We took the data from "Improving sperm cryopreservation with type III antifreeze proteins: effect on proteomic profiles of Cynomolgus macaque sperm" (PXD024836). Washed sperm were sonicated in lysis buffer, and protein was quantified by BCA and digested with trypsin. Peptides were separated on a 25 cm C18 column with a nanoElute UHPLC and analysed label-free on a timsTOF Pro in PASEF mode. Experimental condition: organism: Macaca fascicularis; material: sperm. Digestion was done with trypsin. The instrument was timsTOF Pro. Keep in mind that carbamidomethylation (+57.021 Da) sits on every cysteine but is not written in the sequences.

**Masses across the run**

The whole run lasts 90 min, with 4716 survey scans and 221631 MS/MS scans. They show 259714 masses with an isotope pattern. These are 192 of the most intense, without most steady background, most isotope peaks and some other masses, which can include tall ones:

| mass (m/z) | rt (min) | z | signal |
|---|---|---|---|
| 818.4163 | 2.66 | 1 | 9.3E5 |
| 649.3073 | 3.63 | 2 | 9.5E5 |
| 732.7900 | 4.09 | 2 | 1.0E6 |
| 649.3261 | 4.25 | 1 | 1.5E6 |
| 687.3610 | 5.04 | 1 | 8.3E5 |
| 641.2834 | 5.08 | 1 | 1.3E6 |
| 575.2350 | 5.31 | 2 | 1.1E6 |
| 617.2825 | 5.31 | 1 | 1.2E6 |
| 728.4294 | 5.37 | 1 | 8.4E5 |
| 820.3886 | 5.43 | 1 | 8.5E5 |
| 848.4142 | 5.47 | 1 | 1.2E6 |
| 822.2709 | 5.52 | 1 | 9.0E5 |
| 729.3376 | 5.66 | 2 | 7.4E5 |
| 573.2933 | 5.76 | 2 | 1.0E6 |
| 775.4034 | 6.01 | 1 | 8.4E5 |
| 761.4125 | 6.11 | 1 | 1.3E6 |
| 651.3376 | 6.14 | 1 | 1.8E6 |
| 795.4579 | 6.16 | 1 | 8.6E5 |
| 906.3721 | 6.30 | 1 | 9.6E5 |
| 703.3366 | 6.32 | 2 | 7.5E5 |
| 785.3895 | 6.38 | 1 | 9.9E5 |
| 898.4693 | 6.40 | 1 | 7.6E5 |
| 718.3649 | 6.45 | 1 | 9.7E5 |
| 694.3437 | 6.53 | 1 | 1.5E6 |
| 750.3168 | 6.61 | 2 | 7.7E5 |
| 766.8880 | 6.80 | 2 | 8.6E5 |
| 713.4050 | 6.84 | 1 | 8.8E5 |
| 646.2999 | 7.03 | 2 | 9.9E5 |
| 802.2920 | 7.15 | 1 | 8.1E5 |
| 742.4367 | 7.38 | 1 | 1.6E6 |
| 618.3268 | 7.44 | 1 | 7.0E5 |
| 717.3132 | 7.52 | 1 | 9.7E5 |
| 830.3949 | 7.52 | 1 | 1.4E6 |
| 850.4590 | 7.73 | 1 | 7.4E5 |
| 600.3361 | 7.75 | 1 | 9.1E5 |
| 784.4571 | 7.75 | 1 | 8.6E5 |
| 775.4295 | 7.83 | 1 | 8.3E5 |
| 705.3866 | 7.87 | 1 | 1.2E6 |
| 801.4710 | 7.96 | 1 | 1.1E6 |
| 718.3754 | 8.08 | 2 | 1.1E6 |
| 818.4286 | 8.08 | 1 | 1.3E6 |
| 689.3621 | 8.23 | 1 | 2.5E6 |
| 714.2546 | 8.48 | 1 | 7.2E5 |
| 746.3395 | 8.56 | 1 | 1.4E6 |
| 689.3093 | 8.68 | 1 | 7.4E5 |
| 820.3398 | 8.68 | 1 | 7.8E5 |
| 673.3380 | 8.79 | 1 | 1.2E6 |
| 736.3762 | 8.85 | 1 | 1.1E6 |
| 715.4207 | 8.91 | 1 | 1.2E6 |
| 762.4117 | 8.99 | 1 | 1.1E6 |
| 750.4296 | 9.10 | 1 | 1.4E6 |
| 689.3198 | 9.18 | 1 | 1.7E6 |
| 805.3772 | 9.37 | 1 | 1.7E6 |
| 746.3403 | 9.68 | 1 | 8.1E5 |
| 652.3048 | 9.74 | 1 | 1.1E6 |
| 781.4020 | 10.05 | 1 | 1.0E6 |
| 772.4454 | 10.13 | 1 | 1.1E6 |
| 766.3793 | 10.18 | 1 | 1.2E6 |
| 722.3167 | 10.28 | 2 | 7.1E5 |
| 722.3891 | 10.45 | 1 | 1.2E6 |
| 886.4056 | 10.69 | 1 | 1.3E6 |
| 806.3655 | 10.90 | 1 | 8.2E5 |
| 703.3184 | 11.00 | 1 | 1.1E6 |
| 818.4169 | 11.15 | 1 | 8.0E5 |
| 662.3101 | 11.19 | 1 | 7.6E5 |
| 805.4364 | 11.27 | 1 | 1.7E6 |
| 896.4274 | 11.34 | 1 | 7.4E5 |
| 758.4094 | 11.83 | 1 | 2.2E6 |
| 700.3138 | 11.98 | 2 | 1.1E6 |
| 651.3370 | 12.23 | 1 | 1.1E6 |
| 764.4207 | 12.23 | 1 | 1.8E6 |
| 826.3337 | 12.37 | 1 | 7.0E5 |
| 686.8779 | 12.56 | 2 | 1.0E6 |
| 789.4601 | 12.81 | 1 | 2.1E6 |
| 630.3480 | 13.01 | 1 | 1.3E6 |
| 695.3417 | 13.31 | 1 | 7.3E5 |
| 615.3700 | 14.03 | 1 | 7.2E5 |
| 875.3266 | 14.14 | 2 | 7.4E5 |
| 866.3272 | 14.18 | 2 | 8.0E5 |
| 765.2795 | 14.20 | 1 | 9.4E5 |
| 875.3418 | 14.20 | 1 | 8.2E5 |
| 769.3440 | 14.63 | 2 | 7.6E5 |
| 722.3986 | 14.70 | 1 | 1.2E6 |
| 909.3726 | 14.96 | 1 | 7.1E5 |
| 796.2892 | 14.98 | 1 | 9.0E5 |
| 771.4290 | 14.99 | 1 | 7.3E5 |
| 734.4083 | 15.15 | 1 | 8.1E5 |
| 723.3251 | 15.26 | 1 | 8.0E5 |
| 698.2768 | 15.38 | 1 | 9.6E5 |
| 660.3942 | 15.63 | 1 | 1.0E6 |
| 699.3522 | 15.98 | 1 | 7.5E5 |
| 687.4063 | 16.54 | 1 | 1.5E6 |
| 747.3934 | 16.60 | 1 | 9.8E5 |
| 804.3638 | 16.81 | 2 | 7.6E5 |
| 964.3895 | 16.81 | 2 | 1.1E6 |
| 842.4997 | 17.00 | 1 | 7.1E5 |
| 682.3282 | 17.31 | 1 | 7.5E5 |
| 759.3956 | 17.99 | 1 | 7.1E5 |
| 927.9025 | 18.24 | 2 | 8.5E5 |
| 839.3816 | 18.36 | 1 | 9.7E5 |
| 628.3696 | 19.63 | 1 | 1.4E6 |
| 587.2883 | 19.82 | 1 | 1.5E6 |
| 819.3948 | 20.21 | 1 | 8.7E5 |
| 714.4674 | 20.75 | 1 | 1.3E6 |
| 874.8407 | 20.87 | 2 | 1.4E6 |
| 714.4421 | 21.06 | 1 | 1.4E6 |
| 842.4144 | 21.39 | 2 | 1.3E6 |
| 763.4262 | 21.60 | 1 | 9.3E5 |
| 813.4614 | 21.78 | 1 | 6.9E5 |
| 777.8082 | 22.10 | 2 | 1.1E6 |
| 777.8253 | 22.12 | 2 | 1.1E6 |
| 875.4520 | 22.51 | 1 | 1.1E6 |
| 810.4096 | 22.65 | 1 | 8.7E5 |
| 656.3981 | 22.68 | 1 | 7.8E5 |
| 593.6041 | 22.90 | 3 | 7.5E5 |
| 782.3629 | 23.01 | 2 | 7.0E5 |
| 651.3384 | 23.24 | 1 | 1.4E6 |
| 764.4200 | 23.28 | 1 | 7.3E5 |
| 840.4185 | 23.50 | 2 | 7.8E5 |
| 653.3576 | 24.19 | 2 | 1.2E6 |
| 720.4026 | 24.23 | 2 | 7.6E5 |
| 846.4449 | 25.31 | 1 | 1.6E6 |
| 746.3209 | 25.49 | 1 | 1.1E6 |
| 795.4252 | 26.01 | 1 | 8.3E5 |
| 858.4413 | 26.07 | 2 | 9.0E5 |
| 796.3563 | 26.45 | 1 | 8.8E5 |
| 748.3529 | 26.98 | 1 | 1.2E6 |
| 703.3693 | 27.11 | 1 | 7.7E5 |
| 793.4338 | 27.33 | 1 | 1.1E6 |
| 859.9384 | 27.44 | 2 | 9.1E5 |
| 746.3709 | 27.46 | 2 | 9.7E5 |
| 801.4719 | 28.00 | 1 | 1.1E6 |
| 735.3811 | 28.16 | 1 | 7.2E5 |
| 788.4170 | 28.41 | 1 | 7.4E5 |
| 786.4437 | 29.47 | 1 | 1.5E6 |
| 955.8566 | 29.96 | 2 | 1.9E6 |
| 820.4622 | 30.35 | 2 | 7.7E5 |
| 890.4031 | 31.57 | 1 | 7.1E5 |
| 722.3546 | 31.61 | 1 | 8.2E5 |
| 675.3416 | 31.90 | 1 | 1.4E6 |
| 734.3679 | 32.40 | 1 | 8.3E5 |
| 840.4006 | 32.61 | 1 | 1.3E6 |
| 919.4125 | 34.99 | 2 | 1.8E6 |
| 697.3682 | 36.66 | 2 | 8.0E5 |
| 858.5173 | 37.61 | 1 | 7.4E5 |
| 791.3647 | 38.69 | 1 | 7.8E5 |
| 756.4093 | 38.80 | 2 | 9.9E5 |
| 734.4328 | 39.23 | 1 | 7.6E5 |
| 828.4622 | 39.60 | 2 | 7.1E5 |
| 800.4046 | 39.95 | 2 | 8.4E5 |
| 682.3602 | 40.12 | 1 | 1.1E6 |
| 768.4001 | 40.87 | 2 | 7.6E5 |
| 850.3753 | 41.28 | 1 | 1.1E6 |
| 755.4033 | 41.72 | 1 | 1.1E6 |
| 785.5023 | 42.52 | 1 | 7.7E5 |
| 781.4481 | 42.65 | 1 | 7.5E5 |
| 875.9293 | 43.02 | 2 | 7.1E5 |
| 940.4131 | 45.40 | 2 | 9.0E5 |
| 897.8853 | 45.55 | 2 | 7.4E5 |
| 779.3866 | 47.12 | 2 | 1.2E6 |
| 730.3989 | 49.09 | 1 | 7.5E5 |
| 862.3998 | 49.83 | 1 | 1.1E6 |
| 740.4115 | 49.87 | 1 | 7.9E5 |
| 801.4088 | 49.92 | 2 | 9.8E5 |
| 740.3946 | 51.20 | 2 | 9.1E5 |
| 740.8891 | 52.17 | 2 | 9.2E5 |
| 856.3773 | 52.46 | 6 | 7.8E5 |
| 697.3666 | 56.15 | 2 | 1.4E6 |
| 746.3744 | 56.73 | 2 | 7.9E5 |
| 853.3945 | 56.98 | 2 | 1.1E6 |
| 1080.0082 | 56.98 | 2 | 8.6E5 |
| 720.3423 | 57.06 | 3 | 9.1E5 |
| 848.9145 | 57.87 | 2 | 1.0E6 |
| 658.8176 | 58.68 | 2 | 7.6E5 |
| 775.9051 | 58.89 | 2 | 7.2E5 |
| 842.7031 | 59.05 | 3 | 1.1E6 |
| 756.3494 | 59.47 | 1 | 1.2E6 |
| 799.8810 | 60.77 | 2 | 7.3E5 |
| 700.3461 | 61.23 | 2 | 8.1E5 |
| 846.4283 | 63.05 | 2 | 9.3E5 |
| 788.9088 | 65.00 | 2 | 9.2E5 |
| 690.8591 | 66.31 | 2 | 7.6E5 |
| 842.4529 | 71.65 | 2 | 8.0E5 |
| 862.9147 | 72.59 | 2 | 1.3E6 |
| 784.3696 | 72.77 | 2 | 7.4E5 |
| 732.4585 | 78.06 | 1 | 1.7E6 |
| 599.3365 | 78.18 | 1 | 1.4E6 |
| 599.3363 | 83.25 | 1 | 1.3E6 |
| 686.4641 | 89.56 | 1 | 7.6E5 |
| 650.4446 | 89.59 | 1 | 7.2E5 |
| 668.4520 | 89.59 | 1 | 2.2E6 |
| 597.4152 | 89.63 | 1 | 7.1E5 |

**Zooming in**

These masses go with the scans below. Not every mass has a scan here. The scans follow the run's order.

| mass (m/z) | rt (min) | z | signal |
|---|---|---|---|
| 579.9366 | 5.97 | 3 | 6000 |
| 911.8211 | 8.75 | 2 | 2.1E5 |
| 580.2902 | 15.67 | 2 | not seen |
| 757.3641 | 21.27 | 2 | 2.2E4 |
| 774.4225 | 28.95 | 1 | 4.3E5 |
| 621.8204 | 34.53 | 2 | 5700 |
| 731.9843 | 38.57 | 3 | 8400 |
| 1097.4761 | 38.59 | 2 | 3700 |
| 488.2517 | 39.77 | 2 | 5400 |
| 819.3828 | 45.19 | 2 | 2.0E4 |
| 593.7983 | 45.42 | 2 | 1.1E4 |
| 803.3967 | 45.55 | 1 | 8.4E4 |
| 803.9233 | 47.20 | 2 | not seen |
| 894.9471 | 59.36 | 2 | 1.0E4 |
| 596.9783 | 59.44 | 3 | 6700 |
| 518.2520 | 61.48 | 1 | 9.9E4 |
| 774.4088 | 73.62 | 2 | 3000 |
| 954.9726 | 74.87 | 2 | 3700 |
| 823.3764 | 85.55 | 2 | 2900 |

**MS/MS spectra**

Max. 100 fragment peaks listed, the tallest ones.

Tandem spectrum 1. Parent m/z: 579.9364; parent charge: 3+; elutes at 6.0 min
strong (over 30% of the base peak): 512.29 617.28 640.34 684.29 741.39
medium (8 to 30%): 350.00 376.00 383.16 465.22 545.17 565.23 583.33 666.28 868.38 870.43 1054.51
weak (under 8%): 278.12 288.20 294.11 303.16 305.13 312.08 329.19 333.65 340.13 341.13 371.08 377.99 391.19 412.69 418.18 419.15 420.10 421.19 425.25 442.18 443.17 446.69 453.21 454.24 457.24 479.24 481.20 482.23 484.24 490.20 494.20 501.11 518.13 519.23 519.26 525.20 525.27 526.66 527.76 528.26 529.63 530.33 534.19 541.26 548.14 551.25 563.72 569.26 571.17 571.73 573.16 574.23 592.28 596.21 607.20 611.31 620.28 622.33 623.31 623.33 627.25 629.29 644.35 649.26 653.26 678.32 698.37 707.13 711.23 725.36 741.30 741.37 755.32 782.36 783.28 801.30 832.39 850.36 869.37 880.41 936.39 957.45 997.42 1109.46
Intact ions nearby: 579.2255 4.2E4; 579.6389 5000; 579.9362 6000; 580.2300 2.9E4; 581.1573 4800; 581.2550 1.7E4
Explained peaks:
288.20 y2
512.29 y4
583.33 y5
640.34 y6
741.39 y7
870.43 y8
957.45 y9
479.24 y9²⁺
1054.51 y10
527.76 y10²⁺
482.23 b5
569.26 b6
684.29 b7
868.38 b9
997.42 b10
782.36 b16²⁺
622.33 y6-H2O
623.33 y6-NH3
519.26 y10-NH3²⁺
620.28 y12-NH3²⁺
832.39 y16-NH3²⁺
551.25 b6-H2O
666.28 b7-H2O
333.65 b7-H2O²⁺
850.36 b9-H2O
490.20 b10-H2O²⁺
454.24 a5
453.21 internal LHSD
528.26 y10²⁺ M+1
Best match: GSSLHSDPSETGASHLR (near certain)

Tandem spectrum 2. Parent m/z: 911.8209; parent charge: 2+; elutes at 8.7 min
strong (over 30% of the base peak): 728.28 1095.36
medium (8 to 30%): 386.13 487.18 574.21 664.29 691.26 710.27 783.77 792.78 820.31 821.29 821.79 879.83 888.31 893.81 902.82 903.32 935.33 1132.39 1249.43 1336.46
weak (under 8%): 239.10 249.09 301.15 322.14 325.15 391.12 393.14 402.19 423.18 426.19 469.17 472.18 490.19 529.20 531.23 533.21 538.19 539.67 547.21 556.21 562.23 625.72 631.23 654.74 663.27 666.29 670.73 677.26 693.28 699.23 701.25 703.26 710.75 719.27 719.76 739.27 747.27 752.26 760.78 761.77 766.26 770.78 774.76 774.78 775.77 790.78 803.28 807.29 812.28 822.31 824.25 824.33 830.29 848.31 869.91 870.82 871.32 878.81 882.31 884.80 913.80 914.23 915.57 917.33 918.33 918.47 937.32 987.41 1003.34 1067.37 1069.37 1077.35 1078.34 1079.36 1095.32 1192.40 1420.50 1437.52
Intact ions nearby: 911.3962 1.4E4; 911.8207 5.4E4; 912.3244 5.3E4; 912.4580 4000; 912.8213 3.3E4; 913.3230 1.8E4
Explained peaks:
239.10 y2
386.13 y3
487.18 y4
574.21 y5
631.23 y6
728.28 y7
888.31 y8
1003.34 y9
1132.39 y10
301.15 b3
402.19 b4
562.23 b5
691.26 b6
820.31 b7
935.33 b8
1095.36 b9
1192.40 b10
1249.43 b11
1336.46 b12
1437.52 b13
719.27 b13²⁺
792.78 b14²⁺
821.29 b15²⁺
322.14 y3-CH4SO
423.18 y4-CH4SO
469.17 y4-H2O
556.21 y5-H2O
664.29 y7-CH4SO
710.27 y7-H2O
803.28 b7-NH3
917.33 b8-H2O
1077.35 b9-H2O
1078.34 b9-NH3
539.67 b9-NH3²⁺
1420.50 b13-NH3
710.75 b13-NH3²⁺
783.77 b14-H2O²⁺
812.28 b15-H2O²⁺
663.27 a6
1067.37 a9
879.83 precursor-CH4SO²⁺
902.82 precursor-H2O²⁺
903.32 precursor-NH3²⁺
249.09 internal TM[+15.9949]
391.12 internal TCE
393.14 internal GSTM[+15.9949]
490.19 internal PGSTM[+15.9949]
547.21 internal PGSTM[+15.9949]G
719.76 b13²⁺ M+1
821.79 b15²⁺ M+1
Best match: GKDTCEEDCPGSTM[+15.9949]GY (near certain)

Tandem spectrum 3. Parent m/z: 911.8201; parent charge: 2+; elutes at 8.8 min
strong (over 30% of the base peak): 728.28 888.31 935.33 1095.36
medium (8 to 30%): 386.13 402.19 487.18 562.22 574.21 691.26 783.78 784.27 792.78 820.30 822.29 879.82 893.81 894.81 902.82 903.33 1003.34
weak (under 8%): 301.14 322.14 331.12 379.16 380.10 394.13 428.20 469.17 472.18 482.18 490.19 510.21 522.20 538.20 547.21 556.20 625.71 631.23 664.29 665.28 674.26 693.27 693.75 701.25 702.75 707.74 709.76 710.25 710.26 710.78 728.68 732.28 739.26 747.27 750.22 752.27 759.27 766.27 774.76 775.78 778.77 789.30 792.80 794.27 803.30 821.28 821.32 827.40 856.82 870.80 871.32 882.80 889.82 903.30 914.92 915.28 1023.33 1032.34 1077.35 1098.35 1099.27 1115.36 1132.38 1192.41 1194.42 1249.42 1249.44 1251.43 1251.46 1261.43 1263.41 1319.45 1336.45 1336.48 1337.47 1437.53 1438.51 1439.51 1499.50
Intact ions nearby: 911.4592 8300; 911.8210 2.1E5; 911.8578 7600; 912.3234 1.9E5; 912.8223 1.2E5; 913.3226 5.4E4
Same precursor as scan 2 and at about the same time. The peaks in common include that scan's y3, y4, y5, y6, y7, y8, y9 and y10.
Explained peaks:
386.13 y3
487.18 y4
574.21 y5
631.23 y6
728.28 y7
888.31 y8
1003.34 y9
1132.38 y10
1261.43 y11
301.14 b3
402.19 b4
562.22 b5
691.26 b6
820.30 b7
935.33 b8
1095.36 b9
1192.41 b10
1249.44 b11
1336.48 b12
1437.53 b13
792.78 b14²⁺
821.28 b15²⁺
322.14 y3-CH4SO
469.17 y4-H2O
556.20 y5-H2O
664.29 y7-CH4SO
803.30 b7-NH3
1077.35 b9-H2O
1319.45 b12-NH3
710.26 b13-H2O²⁺
783.78 b14-H2O²⁺
784.27 b14-NH3²⁺
879.82 precursor-CH4SO²⁺
902.82 precursor-H2O²⁺
903.30 precursor-NH3²⁺
547.21 internal PGSTM[+15.9949]G
Best match: GKDTCEEDCPGSTM[+15.9949]GY (near certain)

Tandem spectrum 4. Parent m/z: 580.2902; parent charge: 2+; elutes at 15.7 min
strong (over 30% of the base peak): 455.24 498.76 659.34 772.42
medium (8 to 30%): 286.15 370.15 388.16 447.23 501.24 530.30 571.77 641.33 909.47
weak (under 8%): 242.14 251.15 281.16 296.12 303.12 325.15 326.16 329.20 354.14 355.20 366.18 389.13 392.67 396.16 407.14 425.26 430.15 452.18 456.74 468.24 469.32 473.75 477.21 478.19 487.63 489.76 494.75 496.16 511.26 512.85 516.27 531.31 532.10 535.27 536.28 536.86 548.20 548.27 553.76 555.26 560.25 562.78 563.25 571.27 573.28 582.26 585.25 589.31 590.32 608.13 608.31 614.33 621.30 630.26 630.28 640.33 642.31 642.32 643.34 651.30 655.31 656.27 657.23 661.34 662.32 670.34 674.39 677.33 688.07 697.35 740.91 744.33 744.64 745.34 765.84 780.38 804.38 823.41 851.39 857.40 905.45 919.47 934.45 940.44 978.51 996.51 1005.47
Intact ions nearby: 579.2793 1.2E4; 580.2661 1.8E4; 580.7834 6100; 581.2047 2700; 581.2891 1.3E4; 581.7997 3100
Explained peaks:
530.30 y4
659.34 y5
772.42 y6
909.47 y7
455.24 y7²⁺
996.51 y8
498.76 y8²⁺
388.16 b3
501.24 b4
630.28 b5
744.33 b6
857.40 b7
286.15 y2-NH3
641.33 y5-H2O
642.32 y5-NH3
978.51 y8-H2O
489.76 y8-H2O²⁺
370.15 b3-H2O
571.77 precursor-NH3²⁺
251.15 internal HL
Best match: YSHLENIQR (near certain)

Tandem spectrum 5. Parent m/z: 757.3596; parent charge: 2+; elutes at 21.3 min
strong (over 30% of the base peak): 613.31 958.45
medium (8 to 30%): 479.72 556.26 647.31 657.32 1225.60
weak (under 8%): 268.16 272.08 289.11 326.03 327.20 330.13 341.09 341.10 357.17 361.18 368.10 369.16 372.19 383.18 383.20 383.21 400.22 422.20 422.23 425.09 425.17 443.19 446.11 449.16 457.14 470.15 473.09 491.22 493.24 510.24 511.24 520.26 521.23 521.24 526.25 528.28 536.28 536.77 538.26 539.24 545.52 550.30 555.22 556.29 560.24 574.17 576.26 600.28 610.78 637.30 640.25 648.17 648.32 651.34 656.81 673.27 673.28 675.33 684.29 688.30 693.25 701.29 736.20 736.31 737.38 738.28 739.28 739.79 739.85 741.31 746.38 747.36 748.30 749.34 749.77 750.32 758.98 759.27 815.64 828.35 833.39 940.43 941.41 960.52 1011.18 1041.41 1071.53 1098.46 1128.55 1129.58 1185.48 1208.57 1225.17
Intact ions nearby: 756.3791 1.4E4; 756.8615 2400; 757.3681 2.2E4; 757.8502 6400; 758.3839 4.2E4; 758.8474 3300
Explained peaks:
576.26 y5
647.31 y6
746.38 y7
958.45 y9
479.72 y9²⁺
1071.53 y10
536.28 y10²⁺
1128.55 y11
1225.60 y12
613.31 y12²⁺
656.81 y13²⁺
289.11 b3
443.19 b5
556.26 b6
422.20 y8-H2O²⁺
940.43 y9-H2O
941.41 y9-NH3
1208.57 y12-NH3
648.32 y13-NH3²⁺
272.08 b3-NH3
425.17 b5-H2O
538.26 b6-H2O
539.24 b6-NH3
268.16 internal PGL
Best match: NSSPGLPDVAESQGR (very likely)

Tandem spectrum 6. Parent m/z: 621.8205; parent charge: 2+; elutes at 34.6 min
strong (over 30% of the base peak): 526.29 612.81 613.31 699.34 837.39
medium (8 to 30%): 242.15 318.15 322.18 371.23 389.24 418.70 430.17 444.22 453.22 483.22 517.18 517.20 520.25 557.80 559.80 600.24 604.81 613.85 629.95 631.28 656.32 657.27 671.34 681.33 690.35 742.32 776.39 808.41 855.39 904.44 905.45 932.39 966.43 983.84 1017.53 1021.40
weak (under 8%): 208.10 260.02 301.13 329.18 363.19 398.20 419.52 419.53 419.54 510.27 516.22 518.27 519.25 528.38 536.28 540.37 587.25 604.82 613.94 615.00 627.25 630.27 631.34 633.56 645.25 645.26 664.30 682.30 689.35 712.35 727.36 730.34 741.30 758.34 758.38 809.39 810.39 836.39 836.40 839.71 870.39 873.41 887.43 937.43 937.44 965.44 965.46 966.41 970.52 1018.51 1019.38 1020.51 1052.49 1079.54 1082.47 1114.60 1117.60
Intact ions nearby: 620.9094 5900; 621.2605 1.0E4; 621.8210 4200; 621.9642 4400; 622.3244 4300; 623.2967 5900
Explained peaks:
389.24 y3
526.29 y4
689.35 y5
776.39 y6
904.44 y7
1017.53 y8
1114.60 y9
557.80 y9²⁺
371.23 y3-H2O
671.34 y5-H2O
758.38 y6-H2O
887.43 y7-NH3
444.22 y7-NH3²⁺
208.10 b2-H2O
322.18 b3-NH3
536.28 b5-H2O
699.34 b6-H2O
836.40 b7-H2O
837.39 b7-NH3
418.70 b7-H2O²⁺
965.44 b8-H2O
966.43 b8-NH3
483.22 b8-H2O²⁺
612.81 precursor-H2O²⁺
613.31 precursor-NH3²⁺
242.15 internal LQ
301.13 internal YH
329.18 internal LQS
430.17 internal YHE
516.22 internal QSYH
517.20 internal SYHE
Best match: QPLQSYHELK (near certain)

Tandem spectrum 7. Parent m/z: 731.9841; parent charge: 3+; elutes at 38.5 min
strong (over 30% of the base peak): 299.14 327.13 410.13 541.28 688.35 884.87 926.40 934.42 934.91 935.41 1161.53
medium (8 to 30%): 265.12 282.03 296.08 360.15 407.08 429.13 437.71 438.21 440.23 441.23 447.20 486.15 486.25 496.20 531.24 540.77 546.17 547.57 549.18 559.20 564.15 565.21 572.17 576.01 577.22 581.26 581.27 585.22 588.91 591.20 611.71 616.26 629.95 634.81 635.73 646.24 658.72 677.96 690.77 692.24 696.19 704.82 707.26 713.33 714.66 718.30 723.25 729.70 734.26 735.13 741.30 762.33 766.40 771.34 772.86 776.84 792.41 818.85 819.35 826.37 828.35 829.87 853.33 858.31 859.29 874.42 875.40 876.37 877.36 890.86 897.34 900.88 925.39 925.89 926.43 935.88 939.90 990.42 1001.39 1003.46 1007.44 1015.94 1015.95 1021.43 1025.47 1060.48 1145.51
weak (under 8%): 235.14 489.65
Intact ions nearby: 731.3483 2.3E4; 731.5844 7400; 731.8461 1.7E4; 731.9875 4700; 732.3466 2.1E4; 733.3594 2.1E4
Explained peaks:
440.23 y3
541.28 y4
688.35 y5
874.42 y6
437.71 y6²⁺
1003.46 y7
1060.48 y8
1161.53 y9
581.27 y9²⁺
713.33 y11²⁺
884.87 y14²⁺
934.42 y15²⁺
1015.95 y16²⁺
327.13 b2
704.82 y11-NH3²⁺
762.33 y12-NH3²⁺
818.85 y13-H2O²⁺
819.35 y13-NH3²⁺
876.37 y14-NH3²⁺
925.39 y15-H2O²⁺
925.89 y15-NH3²⁺
1007.44 y16-NH3²⁺
853.33 b7-NH3
299.14 a2
438.21 y6²⁺ M+1
934.91 y15²⁺ M+1
935.41 y15²⁺ M+2
Best match: YYVNNDTYTGEWFTHQR (near certain)

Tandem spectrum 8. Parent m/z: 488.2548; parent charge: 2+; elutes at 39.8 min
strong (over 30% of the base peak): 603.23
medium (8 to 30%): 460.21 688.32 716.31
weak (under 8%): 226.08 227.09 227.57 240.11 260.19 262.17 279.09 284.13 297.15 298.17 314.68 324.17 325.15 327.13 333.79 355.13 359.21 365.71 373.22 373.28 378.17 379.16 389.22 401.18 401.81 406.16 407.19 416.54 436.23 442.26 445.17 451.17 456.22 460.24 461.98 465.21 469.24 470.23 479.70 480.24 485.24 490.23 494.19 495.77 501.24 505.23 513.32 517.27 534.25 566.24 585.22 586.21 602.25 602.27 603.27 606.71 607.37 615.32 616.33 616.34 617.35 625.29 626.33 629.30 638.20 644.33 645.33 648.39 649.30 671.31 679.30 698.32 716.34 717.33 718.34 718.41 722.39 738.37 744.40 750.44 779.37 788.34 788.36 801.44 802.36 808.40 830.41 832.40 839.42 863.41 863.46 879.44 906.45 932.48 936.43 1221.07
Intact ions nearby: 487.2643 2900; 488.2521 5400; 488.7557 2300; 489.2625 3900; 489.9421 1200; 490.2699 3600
Explained peaks:
260.19 y2
373.28 y3
750.44 y6
226.08 b2
325.15 b3
603.23 b5
716.34 b6
830.41 y7-NH3
585.22 b5-H2O
586.21 b5-NH3
698.32 b6-H2O
297.15 a3
Best match: QD[-18.0106]VYDLLK (likely) / QDVYD[-18.0106]LLK (long shot)
Same sequence; the site is what is uncertain.

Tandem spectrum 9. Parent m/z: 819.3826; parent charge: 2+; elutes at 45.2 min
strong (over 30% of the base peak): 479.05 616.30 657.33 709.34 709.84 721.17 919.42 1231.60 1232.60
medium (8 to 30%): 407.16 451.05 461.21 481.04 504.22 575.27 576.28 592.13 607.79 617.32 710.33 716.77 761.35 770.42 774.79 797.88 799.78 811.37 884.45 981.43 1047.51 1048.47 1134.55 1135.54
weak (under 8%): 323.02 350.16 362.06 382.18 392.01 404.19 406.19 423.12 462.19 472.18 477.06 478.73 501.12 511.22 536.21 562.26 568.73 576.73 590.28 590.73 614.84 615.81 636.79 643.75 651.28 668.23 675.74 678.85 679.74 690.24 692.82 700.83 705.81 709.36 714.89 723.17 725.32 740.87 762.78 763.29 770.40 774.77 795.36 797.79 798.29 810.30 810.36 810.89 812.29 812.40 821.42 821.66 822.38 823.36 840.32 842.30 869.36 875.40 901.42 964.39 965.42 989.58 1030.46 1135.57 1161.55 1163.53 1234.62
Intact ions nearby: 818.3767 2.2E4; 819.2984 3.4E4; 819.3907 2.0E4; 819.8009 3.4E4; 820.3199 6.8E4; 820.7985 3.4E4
Explained peaks:
657.33 y5
770.42 y6
884.45 y7
1047.51 y8
1134.55 y9
1231.60 y10
616.30 y10²⁺
709.34 y11²⁺
407.16 b3
504.22 b4
981.43 b8
607.79 y10-NH3²⁺
700.83 y11-NH3²⁺
964.39 b8-NH3
382.18 internal PFH
462.19 internal PSYN
511.22 internal PFHE
575.27 internal PSYNI
709.84 y11²⁺ M+1
1135.54 y9 M+1
1232.60 y10 M+1
Best match: GYWPSYNIPFHEK (near certain)

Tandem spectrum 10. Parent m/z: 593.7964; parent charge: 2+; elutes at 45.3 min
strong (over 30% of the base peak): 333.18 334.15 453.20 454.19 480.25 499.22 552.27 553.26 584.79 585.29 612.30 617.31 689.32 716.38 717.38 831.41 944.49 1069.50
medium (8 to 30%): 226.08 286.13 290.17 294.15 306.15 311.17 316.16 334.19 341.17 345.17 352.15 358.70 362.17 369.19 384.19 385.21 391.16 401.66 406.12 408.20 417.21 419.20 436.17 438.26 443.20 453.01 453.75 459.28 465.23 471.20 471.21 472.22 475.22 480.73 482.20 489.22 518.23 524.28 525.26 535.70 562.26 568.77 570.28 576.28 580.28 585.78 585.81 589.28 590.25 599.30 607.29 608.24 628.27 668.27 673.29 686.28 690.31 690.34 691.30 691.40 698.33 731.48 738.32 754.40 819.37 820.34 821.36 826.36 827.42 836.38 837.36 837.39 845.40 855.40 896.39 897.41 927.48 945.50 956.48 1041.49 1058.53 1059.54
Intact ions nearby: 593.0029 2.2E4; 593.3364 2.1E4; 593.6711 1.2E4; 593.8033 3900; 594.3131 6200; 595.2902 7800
Explained peaks:
333.18 y2
480.25 y3
617.31 y4
716.38 y5
358.70 y5²⁺
831.41 y6
944.49 y7
1058.53 y8
471.21 b4
570.28 b5
316.16 y2-NH3
599.30 y4-H2O
927.48 y7-NH3
1041.49 y8-NH3
226.08 b2-NH3
453.20 b4-H2O
454.19 b4-NH3
552.27 b5-H2O
553.26 b5-NH3
689.32 b6-H2O
690.31 b6-NH3
345.17 b6-H2O²⁺
837.39 b7-NH3
584.79 precursor-H2O²⁺
585.29 precursor-NH3²⁺
306.15 internal FW-CO
334.15 internal FW
471.20 internal HFW
499.22 internal DVHF
1059.54 y8 M+1
Best match: QNLDVHFWK (near certain)

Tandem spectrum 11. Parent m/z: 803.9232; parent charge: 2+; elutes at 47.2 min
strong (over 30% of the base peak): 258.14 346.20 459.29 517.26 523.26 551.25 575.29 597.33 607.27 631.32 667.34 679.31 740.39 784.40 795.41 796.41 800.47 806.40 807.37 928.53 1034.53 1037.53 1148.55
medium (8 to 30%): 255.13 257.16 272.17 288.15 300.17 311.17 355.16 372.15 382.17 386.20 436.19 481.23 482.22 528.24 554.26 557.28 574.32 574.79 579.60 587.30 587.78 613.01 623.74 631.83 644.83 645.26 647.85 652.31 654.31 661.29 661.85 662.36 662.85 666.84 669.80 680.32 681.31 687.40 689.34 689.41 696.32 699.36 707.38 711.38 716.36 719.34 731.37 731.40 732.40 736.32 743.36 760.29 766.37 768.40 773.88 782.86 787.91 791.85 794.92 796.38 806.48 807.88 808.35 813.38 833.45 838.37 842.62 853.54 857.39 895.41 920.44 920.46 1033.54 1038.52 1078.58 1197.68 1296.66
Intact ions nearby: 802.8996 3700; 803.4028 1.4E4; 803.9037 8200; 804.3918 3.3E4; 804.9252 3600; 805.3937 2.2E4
Explained peaks:
346.20 y3
459.29 y4
574.32 y5
687.40 y6
800.47 y7
928.53 y8
597.33 y10²⁺
661.85 y11²⁺
711.38 y12²⁺
768.40 y14²⁺
551.25 b6
679.31 b7
807.37 b8
920.46 b9
1033.54 b10
517.26 b10²⁺
1148.55 b11
574.79 b11²⁺
631.32 b12²⁺
666.84 b13²⁺
257.16 y2-H2O
258.14 y2-NH3
557.28 y5-NH3
731.37 y13-NH3²⁺
661.29 b7-H2O
523.26 a6
794.92 precursor-H2O²⁺
795.41 precursor-NH3²⁺
662.36 y11²⁺ M+1
Best match: AGGVEHQQLLDLAQK (near certain)

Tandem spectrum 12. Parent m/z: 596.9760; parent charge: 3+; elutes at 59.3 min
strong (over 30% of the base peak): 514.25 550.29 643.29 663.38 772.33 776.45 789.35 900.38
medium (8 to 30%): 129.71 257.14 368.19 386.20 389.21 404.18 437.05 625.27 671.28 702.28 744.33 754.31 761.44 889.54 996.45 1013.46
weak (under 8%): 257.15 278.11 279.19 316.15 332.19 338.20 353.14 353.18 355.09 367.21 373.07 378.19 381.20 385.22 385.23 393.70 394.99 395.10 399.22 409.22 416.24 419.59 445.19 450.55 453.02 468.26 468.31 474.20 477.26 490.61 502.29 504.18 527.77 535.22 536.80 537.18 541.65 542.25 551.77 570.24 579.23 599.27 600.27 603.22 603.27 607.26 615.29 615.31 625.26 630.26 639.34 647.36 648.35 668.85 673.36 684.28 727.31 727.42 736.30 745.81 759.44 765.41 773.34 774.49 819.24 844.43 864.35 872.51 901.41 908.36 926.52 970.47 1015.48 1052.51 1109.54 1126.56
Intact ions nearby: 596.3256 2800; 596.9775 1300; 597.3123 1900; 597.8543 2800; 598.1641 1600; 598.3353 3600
Explained peaks:
550.29 y4
663.38 y5
776.45 y6
889.54 y7
399.22 b4
514.25 b5
643.29 b6
772.33 b7
900.38 b8
1013.46 b9
1126.56 b10
386.20 y3-NH3
759.44 y6-NH3
872.51 y7-NH3
625.27 b6-H2O
754.31 b7-H2O
996.45 b9-NH3
1109.54 b10-NH3
615.29 a6
744.33 a7
316.15 internal LSD
445.19 internal LSDE
468.31 internal QLLL
671.28 internal PLSDEE
Best match: TPLSDEEQLLLFQQK (near certain)

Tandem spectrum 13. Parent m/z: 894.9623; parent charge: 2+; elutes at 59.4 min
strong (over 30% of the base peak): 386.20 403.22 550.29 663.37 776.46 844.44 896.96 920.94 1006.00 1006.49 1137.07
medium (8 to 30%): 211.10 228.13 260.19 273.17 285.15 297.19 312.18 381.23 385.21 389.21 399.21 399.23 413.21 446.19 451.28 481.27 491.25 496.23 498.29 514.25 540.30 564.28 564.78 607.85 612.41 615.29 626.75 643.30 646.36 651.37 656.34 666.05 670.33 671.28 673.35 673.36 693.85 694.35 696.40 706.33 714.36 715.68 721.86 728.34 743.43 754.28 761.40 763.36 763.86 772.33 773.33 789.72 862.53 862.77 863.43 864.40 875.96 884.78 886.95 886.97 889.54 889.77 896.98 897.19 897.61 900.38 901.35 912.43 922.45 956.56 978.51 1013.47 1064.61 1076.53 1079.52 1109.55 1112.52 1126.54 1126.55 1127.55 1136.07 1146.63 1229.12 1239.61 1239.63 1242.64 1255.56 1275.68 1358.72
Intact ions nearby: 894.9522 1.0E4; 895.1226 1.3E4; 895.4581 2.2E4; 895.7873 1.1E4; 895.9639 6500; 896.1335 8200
The same neutral mass as scan 12, in a different charge state and at about the same time. The peaks in common include scan 12's b7, b8, b9, b10, y4, y5, y6 and y7.
Explained peaks:
403.22 y3
550.29 y4
663.37 y5
776.46 y6
889.54 y7
1146.63 y9
1275.68 y10
844.44 y14²⁺
312.18 b3
399.23 b4
514.25 b5
643.30 b6
772.33 b7
900.38 b8
1013.47 b9
1126.55 b10
1239.63 b11
386.20 y3-NH3
646.36 y5-NH3
496.23 b5-H2O
1109.55 b10-NH3
615.29 a6
389.21 internal LFQ
Best match: TPLSDEEQLLLFQQK (near certain)
Looks chimeric with: VQGQLFGILTTAAQEGGHNDGVETIK/3 at m/z 895.12, with y2 260.19, b3 285.15, b6 673.36, y7 761.40, y11 1126.54

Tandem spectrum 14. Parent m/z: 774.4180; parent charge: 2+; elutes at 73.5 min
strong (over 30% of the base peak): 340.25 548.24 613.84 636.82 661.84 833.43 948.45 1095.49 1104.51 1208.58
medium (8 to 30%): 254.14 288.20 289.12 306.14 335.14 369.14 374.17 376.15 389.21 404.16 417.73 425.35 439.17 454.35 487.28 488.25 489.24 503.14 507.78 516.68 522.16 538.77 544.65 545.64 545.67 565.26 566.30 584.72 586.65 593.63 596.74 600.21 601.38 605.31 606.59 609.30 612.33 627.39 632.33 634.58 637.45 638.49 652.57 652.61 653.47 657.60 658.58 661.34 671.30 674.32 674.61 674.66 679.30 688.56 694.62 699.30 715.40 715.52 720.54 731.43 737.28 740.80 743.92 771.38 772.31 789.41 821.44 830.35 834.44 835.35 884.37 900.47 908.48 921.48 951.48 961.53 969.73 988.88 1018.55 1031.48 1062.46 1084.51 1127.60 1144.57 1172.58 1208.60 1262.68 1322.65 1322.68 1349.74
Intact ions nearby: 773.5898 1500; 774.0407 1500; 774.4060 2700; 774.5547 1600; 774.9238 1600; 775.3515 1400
Explained peaks:
833.43 y7
948.45 y8
1095.49 y9
548.24 y9²⁺
1208.58 y10
661.34 y11²⁺
340.25 b3
715.40 b6
1144.57 y10-CH4SO
Best match: LIILM[+15.9949]DPFEEALK (very likely)

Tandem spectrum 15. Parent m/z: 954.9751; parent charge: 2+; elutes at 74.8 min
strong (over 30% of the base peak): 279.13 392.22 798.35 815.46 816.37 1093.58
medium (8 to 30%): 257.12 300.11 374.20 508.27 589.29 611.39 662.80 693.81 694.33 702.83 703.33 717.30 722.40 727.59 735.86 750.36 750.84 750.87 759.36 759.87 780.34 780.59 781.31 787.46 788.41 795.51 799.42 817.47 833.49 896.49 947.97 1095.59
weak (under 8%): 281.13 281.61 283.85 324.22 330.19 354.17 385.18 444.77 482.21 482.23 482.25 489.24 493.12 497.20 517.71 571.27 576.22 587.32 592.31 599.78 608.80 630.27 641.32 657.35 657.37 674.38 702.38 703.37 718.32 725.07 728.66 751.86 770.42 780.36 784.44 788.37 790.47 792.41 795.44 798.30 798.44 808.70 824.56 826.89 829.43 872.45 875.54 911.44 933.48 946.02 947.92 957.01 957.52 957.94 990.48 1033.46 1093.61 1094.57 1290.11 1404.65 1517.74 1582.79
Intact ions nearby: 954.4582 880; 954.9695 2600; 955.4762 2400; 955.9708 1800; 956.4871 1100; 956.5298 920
Explained peaks:
279.13 y2
392.22 y3
1093.58 y9
630.27 b6
717.30 b7
816.37 b8
1404.65 b13
1517.74 b14
374.20 y3-H2O
702.38 y6-H2O
703.37 y6-NH3
300.11 b3-H2O
798.35 b8-H2O
788.37 a8
Best match: STEPSQSVPLYNTLLPY (very likely)

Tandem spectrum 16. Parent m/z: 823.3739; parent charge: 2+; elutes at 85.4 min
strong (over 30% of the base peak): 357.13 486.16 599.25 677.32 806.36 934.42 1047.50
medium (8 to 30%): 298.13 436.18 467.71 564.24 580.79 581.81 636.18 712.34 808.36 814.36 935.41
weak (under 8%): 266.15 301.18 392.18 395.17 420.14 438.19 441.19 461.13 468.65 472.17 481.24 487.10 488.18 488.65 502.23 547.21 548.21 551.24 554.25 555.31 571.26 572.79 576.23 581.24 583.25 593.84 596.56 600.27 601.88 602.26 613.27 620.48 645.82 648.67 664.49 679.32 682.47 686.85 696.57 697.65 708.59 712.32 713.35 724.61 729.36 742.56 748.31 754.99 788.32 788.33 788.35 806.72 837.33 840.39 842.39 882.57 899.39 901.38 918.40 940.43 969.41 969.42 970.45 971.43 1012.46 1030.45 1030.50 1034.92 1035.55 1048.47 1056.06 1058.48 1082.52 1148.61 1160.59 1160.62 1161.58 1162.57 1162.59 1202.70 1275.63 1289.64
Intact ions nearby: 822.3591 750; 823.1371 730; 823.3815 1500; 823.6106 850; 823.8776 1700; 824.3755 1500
Explained peaks: none
Best match: unidentified

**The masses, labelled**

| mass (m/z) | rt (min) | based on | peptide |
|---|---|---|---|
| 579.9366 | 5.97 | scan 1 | GSSLHSDPSETGASHLR |
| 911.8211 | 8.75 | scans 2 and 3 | GKDTCEEDCPGSTM[+15.9949]GY |
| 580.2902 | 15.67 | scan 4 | YSHLENIQR |
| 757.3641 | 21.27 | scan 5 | NSSPGLPDVAESQGR |
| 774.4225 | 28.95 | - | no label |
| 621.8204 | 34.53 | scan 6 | QPLQSYHELK |
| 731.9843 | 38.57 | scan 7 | YYVNNDTYTGEWFTHQR |
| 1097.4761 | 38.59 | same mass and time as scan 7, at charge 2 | YYVNNDTYTGEWFTHQR |
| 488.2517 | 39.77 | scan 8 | QD[-18.0106]VYDLLK (uncertain) |
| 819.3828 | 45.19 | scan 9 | GYWPSYNIPFHEK |
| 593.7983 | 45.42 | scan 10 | QNLDVHFWK |
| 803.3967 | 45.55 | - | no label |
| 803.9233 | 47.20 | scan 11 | AGGVEHQQLLDLAQK |
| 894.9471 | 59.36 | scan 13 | TPLSDEEQLLLFQQK |
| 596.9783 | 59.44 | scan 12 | TPLSDEEQLLLFQQK |
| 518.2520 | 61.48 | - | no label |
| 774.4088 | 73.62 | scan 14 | LIILM[+15.9949]DPFEEALK |
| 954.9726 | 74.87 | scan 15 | STEPSQSVPLYNTLLPY |
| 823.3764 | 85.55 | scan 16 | no label |